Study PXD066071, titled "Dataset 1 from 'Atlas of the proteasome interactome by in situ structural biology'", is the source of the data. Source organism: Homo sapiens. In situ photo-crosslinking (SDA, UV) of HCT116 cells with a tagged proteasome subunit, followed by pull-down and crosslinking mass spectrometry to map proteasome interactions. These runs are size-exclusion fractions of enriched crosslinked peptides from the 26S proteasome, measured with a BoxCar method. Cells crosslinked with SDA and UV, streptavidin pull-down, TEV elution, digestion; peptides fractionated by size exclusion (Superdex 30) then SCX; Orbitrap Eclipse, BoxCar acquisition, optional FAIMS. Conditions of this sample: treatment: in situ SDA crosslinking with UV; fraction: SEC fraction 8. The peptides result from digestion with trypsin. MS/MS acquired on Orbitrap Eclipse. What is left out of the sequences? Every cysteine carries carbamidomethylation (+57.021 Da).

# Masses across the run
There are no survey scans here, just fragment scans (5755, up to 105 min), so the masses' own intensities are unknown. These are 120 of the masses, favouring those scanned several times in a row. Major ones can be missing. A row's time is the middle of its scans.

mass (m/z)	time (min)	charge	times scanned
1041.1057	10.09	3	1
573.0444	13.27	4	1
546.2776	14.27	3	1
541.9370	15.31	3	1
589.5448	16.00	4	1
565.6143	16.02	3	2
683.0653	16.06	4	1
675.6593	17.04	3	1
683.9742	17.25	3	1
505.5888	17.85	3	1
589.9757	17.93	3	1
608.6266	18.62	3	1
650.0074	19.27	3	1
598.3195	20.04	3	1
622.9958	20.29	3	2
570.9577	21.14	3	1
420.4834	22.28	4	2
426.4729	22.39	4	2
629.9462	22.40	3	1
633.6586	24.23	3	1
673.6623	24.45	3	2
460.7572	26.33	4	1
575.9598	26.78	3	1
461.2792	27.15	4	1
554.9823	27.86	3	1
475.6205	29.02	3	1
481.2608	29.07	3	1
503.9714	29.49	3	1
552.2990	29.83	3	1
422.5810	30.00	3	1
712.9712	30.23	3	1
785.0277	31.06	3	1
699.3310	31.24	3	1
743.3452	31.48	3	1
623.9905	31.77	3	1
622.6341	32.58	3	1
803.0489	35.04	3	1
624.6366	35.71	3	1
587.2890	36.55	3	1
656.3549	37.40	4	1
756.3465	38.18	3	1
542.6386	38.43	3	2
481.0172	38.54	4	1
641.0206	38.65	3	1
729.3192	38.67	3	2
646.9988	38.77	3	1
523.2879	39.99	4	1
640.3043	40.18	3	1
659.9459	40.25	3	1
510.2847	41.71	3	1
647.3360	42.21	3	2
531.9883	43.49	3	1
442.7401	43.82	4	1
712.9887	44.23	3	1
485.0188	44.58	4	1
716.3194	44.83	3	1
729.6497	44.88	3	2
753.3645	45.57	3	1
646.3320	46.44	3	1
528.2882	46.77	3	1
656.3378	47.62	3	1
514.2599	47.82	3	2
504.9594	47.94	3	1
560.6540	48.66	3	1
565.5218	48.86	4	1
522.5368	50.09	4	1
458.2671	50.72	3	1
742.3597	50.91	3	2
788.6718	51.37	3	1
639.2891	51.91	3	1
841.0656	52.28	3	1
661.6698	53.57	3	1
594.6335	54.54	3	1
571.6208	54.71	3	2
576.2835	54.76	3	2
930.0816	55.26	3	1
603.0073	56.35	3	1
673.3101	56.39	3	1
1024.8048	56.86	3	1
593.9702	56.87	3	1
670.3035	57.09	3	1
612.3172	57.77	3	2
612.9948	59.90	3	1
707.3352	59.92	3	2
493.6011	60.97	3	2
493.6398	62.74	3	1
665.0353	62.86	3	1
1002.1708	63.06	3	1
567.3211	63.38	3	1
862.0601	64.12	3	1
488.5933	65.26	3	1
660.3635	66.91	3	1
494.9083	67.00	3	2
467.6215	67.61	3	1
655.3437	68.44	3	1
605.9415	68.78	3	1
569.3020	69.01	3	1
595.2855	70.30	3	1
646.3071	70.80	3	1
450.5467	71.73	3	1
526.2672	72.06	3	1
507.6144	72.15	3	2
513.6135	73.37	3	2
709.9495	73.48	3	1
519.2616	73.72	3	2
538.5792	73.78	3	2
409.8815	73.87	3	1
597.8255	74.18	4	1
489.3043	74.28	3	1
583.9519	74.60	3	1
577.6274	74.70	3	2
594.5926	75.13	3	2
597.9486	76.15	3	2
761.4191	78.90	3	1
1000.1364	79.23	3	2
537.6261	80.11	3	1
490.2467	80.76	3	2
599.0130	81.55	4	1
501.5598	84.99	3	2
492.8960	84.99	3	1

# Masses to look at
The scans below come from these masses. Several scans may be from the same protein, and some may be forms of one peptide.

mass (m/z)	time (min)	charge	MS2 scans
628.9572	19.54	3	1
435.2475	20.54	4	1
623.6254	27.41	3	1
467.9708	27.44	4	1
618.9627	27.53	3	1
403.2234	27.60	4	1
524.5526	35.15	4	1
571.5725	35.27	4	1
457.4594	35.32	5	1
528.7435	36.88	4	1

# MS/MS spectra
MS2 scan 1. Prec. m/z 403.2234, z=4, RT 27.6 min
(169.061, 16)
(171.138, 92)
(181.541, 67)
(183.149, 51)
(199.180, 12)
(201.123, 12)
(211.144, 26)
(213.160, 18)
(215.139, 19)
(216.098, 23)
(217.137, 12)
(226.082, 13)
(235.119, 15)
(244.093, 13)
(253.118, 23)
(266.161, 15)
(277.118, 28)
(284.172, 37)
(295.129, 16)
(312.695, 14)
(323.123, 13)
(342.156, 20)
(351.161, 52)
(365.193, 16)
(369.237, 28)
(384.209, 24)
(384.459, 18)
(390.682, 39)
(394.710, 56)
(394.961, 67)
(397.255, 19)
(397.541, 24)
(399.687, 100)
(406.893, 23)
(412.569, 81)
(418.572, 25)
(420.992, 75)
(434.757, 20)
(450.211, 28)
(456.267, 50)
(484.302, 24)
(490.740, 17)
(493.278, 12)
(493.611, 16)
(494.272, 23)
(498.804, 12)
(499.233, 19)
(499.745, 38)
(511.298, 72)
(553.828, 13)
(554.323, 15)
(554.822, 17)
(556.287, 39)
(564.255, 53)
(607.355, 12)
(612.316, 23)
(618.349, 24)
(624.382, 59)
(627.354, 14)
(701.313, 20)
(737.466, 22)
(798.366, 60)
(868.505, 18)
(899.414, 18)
Peak identities: {"284.17": "y2 +HK", "397.26": "y3 +L", "511.30": "y4 +N", "624.38": "y5 +L", "312.70": "y5^2", "737.47": "y6 +L", "369.24": "y6^2", "868.51": "y7 +M", "434.76": "y7^2", "498.80": "y8^2 +K", "627.35": "y10^2 +EQ", "418.57": "y10^3", "456.27": "y11^3 +L", "244.09": "b2 +NE", "266.16": "y2-H2O", "494.27": "y4-NH3", "607.36": "y5-NH3", "554.32": "y9-NH3^2", "618.35": "y10-H2O^2", "226.08": "b2-H2O", "216.10": "a2", "365.19": "int. NLH", "554.82": "y9-NH3^2+i"}
Best match: NELEQKMLLNLHK (confidence 99%)
From: 26S proteasome non-ATPase regulatory subunit 14 (PSMD14, O00487)

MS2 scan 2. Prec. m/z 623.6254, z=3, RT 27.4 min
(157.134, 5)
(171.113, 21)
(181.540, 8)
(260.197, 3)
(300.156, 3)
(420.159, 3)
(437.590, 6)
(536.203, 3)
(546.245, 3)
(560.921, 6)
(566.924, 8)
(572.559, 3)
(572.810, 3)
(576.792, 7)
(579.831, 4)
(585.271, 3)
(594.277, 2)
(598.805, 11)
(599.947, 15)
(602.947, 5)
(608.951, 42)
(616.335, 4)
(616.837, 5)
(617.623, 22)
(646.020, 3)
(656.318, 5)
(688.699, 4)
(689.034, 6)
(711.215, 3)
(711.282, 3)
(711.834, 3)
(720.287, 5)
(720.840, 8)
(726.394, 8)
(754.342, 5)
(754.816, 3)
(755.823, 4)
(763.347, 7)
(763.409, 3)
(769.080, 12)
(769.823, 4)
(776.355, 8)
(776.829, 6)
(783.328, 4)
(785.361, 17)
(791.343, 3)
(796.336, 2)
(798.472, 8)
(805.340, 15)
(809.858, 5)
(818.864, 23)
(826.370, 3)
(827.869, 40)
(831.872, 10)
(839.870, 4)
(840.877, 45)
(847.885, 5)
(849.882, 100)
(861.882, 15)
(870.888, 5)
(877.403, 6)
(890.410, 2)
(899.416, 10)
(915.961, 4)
Peak identities: {"260.20": "y2 +IK", "798.47": "y7", "579.83": "y10^2 +KMT", "656.32": "y11^2 +D[Cation:Ca]", "720.84": "y12^2 +E", "785.36": "y13^2 +E", "849.88": "y14^2 +E", "566.92": "y14^3", "899.42": "y15^2 +V", "599.95": "y15^3", "171.11": "b2 +AV", "300.16": "b3 +E", "711.22": "b6 +EED[Cation:Ca]", "420.16": "b7^2 +K", "536.20": "b9^2 +MT", "769.82": "b13^2", "805.34": "b14^2 +A", "861.88": "b15^2 +I", "711.83": "y12-H2O^2", "776.36": "y13-H2O^2", "840.88": "y14-H2O^2", "890.41": "y15-H2O^2", "796.34": "b14-H2O^2", "617.62": "precursor-H2O^3"}
Best match: AVEEEDKMTPEQLAIK + a calcium ion in place of two protons (+37.947 Da) (site open) (confidence 90%)
From: 26S proteasome non-ATPase regulatory subunit 14 (PSMD14, O00487)

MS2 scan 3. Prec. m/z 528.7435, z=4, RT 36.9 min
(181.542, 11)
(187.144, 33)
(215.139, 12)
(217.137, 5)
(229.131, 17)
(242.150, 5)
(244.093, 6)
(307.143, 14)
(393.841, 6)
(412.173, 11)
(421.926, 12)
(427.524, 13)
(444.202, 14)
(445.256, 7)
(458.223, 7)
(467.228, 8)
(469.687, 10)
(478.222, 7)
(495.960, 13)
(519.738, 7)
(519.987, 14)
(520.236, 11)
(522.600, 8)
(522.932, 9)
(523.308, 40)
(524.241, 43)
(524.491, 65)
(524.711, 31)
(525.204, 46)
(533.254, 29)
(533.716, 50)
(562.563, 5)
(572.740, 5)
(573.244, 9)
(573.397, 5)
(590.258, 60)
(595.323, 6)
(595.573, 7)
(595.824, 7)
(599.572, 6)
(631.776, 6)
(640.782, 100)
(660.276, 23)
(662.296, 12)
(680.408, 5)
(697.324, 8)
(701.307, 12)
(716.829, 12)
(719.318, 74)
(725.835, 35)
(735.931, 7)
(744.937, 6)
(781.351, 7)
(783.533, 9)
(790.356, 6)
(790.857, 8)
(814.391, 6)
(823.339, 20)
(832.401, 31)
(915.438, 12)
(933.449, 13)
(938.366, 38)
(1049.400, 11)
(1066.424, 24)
Peak identities: {"307.14": "y2 +CK", "444.20": "y3 +H", "573.24": "y4 +E", "660.28": "y5 +S", "823.34": "y6 +Y", "412.17": "y6^2", "938.37": "y7 +D", "469.69": "y7^2", "1066.42": "y8 +Q", "533.72": "y8^2", "590.26": "y9^2 +L", "393.84": "y9^3", "640.78": "y10^2 +T", "427.52": "y10^3", "697.32": "y11^2 +L", "725.84": "y12^2 +G", "790.36": "y13^2 +E", "533.25": "b4", "662.30": "b5 +E", "719.32": "b6 +G", "832.40": "b7 +L", "933.45": "b8 +T", "467.23": "b8^2", "1049.40": "y8-NH3", "524.71": "y8-H2O^2", "525.20": "y8-NH3^2", "631.78": "y10-H2O^2", "716.83": "y12-H2O^2", "781.35": "y13-H2O^2", "701.31": "b6-H2O", "814.39": "b7-H2O", "915.44": "b8-H2O", "458.22": "b8-H2O^2", "524.24": "precursor-H2O^4", "524.49": "precursor-NH3^4", "187.14": "int. LT-CO", "215.14": "int. LT", "242.15": "int. LQ", "244.09": "int. QD", "520.24": "int. LQDY", "790.86": "y13^2+i"}
Best match: KSWMEGLTLQDYSEHCK (confidence 99%)
From: 26S proteasome non-ATPase regulatory subunit 14 (PSMD14, O00487)

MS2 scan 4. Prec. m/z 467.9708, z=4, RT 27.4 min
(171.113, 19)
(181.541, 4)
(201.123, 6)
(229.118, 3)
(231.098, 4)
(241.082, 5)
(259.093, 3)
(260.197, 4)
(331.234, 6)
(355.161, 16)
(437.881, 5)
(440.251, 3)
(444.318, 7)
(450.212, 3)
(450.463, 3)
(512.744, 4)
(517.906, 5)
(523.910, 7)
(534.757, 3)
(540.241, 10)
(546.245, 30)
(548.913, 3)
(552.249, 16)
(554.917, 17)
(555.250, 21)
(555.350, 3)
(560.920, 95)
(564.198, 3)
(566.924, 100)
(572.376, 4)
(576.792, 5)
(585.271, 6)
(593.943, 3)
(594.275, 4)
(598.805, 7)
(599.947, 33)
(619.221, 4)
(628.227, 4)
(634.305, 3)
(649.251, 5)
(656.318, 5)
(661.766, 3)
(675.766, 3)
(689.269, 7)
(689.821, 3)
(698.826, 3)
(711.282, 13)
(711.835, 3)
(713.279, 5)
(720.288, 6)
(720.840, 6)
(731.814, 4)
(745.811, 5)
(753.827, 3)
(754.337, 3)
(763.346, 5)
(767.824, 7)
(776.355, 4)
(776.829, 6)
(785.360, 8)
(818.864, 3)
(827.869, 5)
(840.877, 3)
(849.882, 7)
The same neutral mass as scan 2, at another charge and at about the same time. A modification may sit on another residue here, which would move the fragments between the two sites. The peaks in common include scan 2's b2, y2, y11^2, y12^2, y13^2, y14^2, y14^3 and y15^3.
Peak identities: {"260.20": "y2 +IK", "331.23": "y3 +A", "444.32": "y4 +L", "572.38": "y5 +Q", "534.76": "y9^2", "598.81": "y10^2 +K", "656.32": "y11^2 +D", "437.88": "y11^3", "720.84": "y12^2 +E", "785.36": "y13^2 +E", "523.91": "y13^3", "849.88": "y14^2 +E", "566.92": "y14^3", "599.95": "y15^3 +V", "450.21": "y15^4", "171.11": "b2 +AV", "649.25": "b11^2", "713.28": "b12^2 +Q", "555.35": "y5-NH3", "711.84": "y12-H2O^2", "776.36": "y13-H2O^2", "840.88": "y14-H2O^2", "201.12": "int. VE-CO", "229.12": "int. VE", "231.10": "int. EE-CO", "241.08": "int. EE-H2O", "259.09": "int. EE", "450.46": "y15^4+i"}
Best match: AVEEEDKMTPEQLAIK with a calcium ion in place of two protons (+37.947 Da); the site is not settled (confidence 90%)
From: 26S proteasome non-ATPase regulatory subunit 14 (PSMD14, O00487)

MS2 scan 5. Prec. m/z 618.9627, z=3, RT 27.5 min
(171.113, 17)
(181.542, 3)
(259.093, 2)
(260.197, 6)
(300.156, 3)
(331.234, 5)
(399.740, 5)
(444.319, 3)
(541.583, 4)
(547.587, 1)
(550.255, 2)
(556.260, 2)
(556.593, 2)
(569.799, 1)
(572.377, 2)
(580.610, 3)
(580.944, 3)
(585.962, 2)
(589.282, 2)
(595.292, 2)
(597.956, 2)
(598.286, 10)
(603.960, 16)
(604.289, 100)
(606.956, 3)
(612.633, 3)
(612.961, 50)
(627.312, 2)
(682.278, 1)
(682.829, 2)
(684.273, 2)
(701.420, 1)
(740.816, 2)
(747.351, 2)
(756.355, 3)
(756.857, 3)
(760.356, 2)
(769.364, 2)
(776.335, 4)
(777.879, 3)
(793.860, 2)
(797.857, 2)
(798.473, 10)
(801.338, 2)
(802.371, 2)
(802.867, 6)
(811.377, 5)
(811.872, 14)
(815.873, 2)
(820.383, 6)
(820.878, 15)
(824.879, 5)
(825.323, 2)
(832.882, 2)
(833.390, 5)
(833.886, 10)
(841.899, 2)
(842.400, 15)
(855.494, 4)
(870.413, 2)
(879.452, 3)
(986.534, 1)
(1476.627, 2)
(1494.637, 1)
Compared with scan 4, the neutral mass is about 13.99 Da lighter. Shared peaks include that scan's b2, y2, y3, y4 and y5.
Peak identities: {"260.20": "y2 +IK", "331.23": "y3 +A", "444.32": "y4 +L", "572.38": "y5 +Q", "701.42": "y6 +E", "798.47": "y7 +P", "399.74": "y7^2", "171.11": "b2 +AV", "300.16": "b3 +E", "825.32": "b7", "769.36": "y13-H2O^2", "833.89": "y14-H2O^2", "612.96": "precursor-H2O^3"}
Best match: AVEEEDKMTPEQLAIK and an aluminium ion in place of three protons (+23.958 Da), position not fixed by the fragments (confidence 90%)
From: 26S proteasome non-ATPase regulatory subunit 14 (PSMD14, O00487)

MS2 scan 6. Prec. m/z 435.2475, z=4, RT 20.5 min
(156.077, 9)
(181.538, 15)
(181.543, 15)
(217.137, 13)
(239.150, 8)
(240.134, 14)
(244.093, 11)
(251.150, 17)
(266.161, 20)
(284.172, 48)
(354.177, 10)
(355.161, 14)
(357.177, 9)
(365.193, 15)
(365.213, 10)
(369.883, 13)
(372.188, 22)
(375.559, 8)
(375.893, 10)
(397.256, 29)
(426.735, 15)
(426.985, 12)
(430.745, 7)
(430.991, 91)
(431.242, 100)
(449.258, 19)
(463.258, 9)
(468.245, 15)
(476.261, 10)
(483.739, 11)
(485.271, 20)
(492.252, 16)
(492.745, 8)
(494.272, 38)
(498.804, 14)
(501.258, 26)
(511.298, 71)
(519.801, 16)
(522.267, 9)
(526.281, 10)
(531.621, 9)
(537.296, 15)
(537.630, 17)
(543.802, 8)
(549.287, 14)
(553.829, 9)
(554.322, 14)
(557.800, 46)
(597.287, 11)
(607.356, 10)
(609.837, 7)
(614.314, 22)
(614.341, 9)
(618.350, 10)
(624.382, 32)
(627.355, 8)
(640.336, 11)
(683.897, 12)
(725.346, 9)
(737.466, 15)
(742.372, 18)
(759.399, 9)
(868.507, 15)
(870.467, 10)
Compared with scan 1, the neutral mass is about 128.10 Da heavier. Shared peaks include scan 1's y2, y3, y4, y5, y6, y7, y8^2 and y10^2. Shifted by that mass: scan 1's b2 to 372.19 (b3 here).
Peak identities: {"284.17": "y2 +HK", "397.26": "y3 +L", "511.30": "y4 +N", "624.38": "y5 +L", "737.47": "y6 +L", "868.51": "y7 +M", "498.80": "y8^2 +K", "375.56": "y9^3 +Q", "627.36": "y10^2 +E", "683.90": "y11^2 +L", "537.30": "y13^3 +NE", "372.19": "b3 +KNE", "485.27": "b4 +L", "614.31": "b5 +E", "742.37": "b6 +Q", "870.47": "b7 +K", "501.26": "b8^2 +M", "557.80": "b9^2 +L", "614.34": "b10^2 +L", "266.16": "y2-H2O", "494.27": "y4-NH3", "607.36": "y5-NH3", "554.32": "y9-NH3^2", "618.35": "y10-H2O^2", "354.18": "b3-H2O", "355.16": "b3-NH3", "468.25": "b4-NH3", "597.29": "b5-NH3", "725.35": "b6-NH3", "426.74": "b7-H2O^2", "492.25": "b8-H2O^2", "492.75": "b8-NH3^2", "549.29": "b9-NH3^2", "430.75": "precursor-H2O^4", "430.99": "precursor-NH3^4", "244.09": "int. NE", "251.15": "int. LH", "357.18": "int. NEL", "365.19": "int. NLH", "375.89": "y9^3+i", "431.24": "precursor-NH3^4+i", "537.63": "y13^3+i"}
Best match: KNELEQKMLLNLHK (confidence 99%)
From: 26S proteasome non-ATPase regulatory subunit 14 (PSMD14, O00487)

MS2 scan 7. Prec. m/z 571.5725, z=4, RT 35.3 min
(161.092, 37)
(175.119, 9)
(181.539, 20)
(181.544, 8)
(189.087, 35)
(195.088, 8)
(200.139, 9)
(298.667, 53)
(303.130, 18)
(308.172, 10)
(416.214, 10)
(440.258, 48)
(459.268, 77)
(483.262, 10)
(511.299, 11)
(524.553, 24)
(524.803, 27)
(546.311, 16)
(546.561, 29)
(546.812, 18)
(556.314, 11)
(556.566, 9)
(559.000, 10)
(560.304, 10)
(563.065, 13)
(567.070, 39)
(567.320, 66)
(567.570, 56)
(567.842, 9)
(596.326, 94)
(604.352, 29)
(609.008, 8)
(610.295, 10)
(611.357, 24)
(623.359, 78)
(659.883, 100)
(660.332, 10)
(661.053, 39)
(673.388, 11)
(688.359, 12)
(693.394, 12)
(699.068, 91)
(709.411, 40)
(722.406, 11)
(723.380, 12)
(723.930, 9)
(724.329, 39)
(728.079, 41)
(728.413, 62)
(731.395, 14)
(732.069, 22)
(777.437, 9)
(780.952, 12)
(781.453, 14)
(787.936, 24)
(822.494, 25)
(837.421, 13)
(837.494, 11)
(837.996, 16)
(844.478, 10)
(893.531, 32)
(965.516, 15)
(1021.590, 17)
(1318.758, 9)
Peak identities: {"175.12": "y1 +R", "459.27": "y4 +GLN", "596.33": "y5 +H", "298.67": "y5^2", "709.41": "y6 +I", "822.49": "y7 +L", "893.53": "y8 +A", "1021.59": "y9 +Q", "511.30": "y9^2", "567.84": "y10^2 +I", "611.36": "y11^2 +S", "1318.76": "y12 +P", "659.88": "y12^2", "440.26": "y12^3", "723.93": "y13^2 +K", "780.95": "y14^2 +N", "837.49": "y15^2 +L", "604.35": "y16^3 +H", "623.36": "y17^3 +G", "661.05": "y18^3 +L", "699.07": "y19^3 +N", "524.55": "y19^4", "728.08": "y20^3 +S", "546.31": "y20^4", "189.09": "b2 +TS", "303.13": "b3 +N", "416.21": "b4 +L", "610.30": "b6 +GH", "723.38": "b7 +L", "837.42": "b8 +N", "965.52": "b9 +K", "483.26": "b9^2", "731.40": "b14^2", "787.94": "b15^2 +L", "844.48": "b16^2 +I", "609.01": "b17^3 +H", "161.09": "a2", "567.07": "precursor-H2O^4", "567.32": "precursor-NH3^4", "195.09": "int. GH", "308.17": "int. LGH", "524.80": "y19^4+i", "546.56": "y20^4+i", "546.81": "y20^4+2i", "567.57": "precursor-NH3^4+i", "728.41": "y20^3+i", "781.45": "y14^2+i", "838.00": "y15^2+i"}
Best match: TSNLGHLNKPSIQALIHGLNR (confidence 99%)
From: 26S proteasome non-ATPase regulatory subunit 14 (PSMD14, O00487)

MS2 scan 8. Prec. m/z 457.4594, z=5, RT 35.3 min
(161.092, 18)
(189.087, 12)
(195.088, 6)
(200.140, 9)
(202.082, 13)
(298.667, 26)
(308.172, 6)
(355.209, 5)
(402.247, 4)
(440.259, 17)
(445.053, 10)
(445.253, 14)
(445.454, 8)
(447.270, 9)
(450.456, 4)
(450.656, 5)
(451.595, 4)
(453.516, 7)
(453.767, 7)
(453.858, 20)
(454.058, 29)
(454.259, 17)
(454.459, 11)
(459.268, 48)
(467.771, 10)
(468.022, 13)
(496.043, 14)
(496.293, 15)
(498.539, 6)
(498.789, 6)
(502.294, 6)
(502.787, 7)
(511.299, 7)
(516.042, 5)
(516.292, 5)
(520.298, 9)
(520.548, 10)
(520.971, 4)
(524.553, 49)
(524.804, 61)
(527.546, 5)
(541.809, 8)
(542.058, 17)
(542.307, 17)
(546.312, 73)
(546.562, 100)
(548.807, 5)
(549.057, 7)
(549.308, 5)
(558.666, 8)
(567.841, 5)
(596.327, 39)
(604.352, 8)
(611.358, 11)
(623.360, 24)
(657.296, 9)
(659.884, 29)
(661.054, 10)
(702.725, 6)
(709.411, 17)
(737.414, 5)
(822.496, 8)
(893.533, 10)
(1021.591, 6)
Same neutral mass as scan 7, at another charge and at about the same time. Recurring here: scan 7's y9^2, y10^2, y11^2, y12^2, y12^3, y16^3, y17^3 and y18^3.
Peak identities: {"402.25": "y3 +LNR", "459.27": "y4 +G", "596.33": "y5 +H", "298.67": "y5^2", "709.41": "y6 +I", "355.21": "y6^2", "822.50": "y7 +L", "893.53": "y8 +A", "447.27": "y8^2", "1021.59": "y9 +Q", "511.30": "y9^2", "567.84": "y10^2 +I", "611.36": "y11^2 +S", "659.88": "y12^2 +P", "440.26": "y12^3", "520.97": "y14^3 +NK", "558.67": "y15^3 +L", "604.35": "y16^3 +H", "623.36": "y17^3 +G", "661.05": "y18^3 +L", "189.09": "b2 +TS", "502.79": "y9-NH3^2", "161.09": "a2", "453.86": "precursor-H2O^5", "454.06": "precursor-NH3^5", "308.17": "int. LGH", "454.26": "precursor-NH3^5+i", "454.46": "precursor-NH3^5+2i"}
Best match: TSNLGHLNKPSIQALIHGLNR (confidence 99%)
From: 26S proteasome non-ATPase regulatory subunit 14 (PSMD14, O00487)

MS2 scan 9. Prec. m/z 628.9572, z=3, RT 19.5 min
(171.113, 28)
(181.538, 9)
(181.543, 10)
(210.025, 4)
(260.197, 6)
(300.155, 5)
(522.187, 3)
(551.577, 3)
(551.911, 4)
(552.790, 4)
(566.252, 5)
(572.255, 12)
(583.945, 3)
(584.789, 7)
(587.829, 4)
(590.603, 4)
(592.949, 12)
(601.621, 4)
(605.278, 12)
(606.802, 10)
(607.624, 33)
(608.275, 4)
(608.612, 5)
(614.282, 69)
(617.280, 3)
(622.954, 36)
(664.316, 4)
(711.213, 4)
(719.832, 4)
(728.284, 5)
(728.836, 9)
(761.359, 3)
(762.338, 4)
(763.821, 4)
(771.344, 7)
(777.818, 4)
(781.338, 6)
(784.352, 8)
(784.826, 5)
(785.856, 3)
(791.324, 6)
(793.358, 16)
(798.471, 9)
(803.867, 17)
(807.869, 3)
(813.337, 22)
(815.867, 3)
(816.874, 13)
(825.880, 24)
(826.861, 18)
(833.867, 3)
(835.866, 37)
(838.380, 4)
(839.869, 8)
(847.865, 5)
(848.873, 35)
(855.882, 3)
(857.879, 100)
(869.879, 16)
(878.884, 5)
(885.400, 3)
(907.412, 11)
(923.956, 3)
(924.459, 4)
Against scan 2, the neutral mass is about 16.00 Da heavier. Recurring here: that scan's b2, b3, b6, y2 and y7. Moved by the same mass, divided by the ion's charge: that scan's b13^2 to 777.82, b14^2 to 813.34, b15^2 to 869.88, y10^2 to 587.83, y11^2 to 664.32.
Peak identities: {"260.20": "y2 +IK", "798.47": "y7", "587.83": "y10^2 +KM[Oxidation]T", "664.32": "y11^2 +D[Cation:Ca]", "728.84": "y12^2 +E", "793.36": "y13^2 +E", "857.88": "y14^2 +E", "572.26": "y14^3", "907.41": "y15^2 +V", "605.28": "y15^3", "171.11": "b2 +AV", "300.16": "b3 +E", "711.21": "b6 +EED[Cation:Ca]", "777.82": "b13^2", "813.34": "b14^2 +A", "869.88": "b15^2 +I", "719.83": "y12-H2O^2", "761.36": "y13-CH4SO^2", "784.35": "y13-H2O^2", "825.88": "y14-CH4SO^2", "848.87": "y14-H2O^2", "607.62": "precursor-CH4SO^3", "622.95": "precursor-H2O^3"}
Best match: AVEEEDKM[Oxidation]TPEQLAIK with a calcium ion in place of two protons (+37.947 Da); the site is not settled (confidence 90%)
From: 26S proteasome non-ATPase regulatory subunit 14 (PSMD14, O00487)

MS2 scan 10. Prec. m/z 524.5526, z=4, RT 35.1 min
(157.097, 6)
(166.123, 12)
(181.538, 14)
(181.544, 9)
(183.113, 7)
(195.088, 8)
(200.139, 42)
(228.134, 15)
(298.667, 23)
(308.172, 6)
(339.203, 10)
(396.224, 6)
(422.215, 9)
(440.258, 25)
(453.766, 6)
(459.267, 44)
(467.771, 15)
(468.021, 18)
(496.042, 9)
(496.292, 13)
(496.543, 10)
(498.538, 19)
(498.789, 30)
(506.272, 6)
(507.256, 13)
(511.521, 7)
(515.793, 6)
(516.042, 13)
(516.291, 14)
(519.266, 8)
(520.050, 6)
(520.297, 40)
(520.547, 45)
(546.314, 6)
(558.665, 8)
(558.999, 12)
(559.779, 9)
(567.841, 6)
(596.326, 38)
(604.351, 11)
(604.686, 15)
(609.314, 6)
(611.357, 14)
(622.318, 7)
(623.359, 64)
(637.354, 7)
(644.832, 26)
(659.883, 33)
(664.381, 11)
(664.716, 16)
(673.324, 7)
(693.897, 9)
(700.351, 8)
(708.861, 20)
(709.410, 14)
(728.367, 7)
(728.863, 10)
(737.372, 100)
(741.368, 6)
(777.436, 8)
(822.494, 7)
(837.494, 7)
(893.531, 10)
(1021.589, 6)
Against scan 8, the neutral mass is about 188.08 Da lighter. Recurring here: scan 8's y9, y10^2, y11^2, y12^2, y12^3, y15^3, y16^3 and y17^3.
Peak identities: {"459.27": "y4", "596.33": "y5 +H", "298.67": "y5^2", "709.41": "y6 +I", "822.49": "y7 +L", "893.53": "y8 +A", "1021.59": "y9 +Q", "567.84": "y10^2 +I", "611.36": "y11^2 +S", "659.88": "y12^2 +P", "440.26": "y12^3", "837.49": "y15^2 +LNK", "558.67": "y15^3", "604.35": "y16^3 +H", "623.36": "y17^3 +G", "467.77": "y17^4", "496.04": "y18^4 +L", "228.13": "b2 +NL", "422.22": "b4 +GH", "777.44": "b7 +LNK", "637.35": "b12^2", "693.90": "b13^2 +L", "546.31": "b15^3 +IH", "200.14": "a2", "520.05": "precursor-H2O^4", "520.30": "precursor-NH3^4", "195.09": "int. GH", "308.17": "int. LGH", "468.02": "y17^4+i", "496.29": "y18^4+i", "496.54": "y18^4+2i", "520.55": "precursor-NH3^4+i", "559.00": "y15^3+i", "604.69": "y16^3+i"}
Best match: NLGHLNKPSIQALIHGLNR (confidence 99%)
From: 26S proteasome non-ATPase regulatory subunit 14 (PSMD14, O00487)

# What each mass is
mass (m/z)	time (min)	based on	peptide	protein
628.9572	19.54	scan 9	AVEEEDKM[Oxidation]TPEQLAIK with a calcium ion in place of two protons (+37.947 Da); the site is not settled	PSMD14
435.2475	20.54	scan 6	KNELEQKMLLNLHK	PSMD14
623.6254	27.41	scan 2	AVEEEDKMTPEQLAIK and a calcium ion in place of two protons (+37.947 Da), position not fixed by the fragments	PSMD14
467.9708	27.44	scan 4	AVEEEDKMTPEQLAIK, carrying a calcium ion in place of two protons (+37.947 Da) at an undetermined site	PSMD14
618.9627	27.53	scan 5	AVEEEDKMTPEQLAIK with an aluminium ion in place of three protons (+23.958 Da); the site is not settled	PSMD14
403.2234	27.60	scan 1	NELEQKMLLNLHK	PSMD14
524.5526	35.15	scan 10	NLGHLNKPSIQALIHGLNR	PSMD14
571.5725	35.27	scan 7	TSNLGHLNKPSIQALIHGLNR	PSMD14
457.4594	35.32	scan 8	TSNLGHLNKPSIQALIHGLNR	PSMD14
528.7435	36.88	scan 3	KSWMEGLTLQDYSEHCK	PSMD14

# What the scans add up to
- Scans 1, 2, 3, 4, 5, 6, 7, 8, 9 and 10: 6 peptides of 26S proteasome non-ATPase regulatory subunit 14 (PSMD14, O00487). These scans cover residues 178-198, 209-239 and 258-273 of its 310 residues.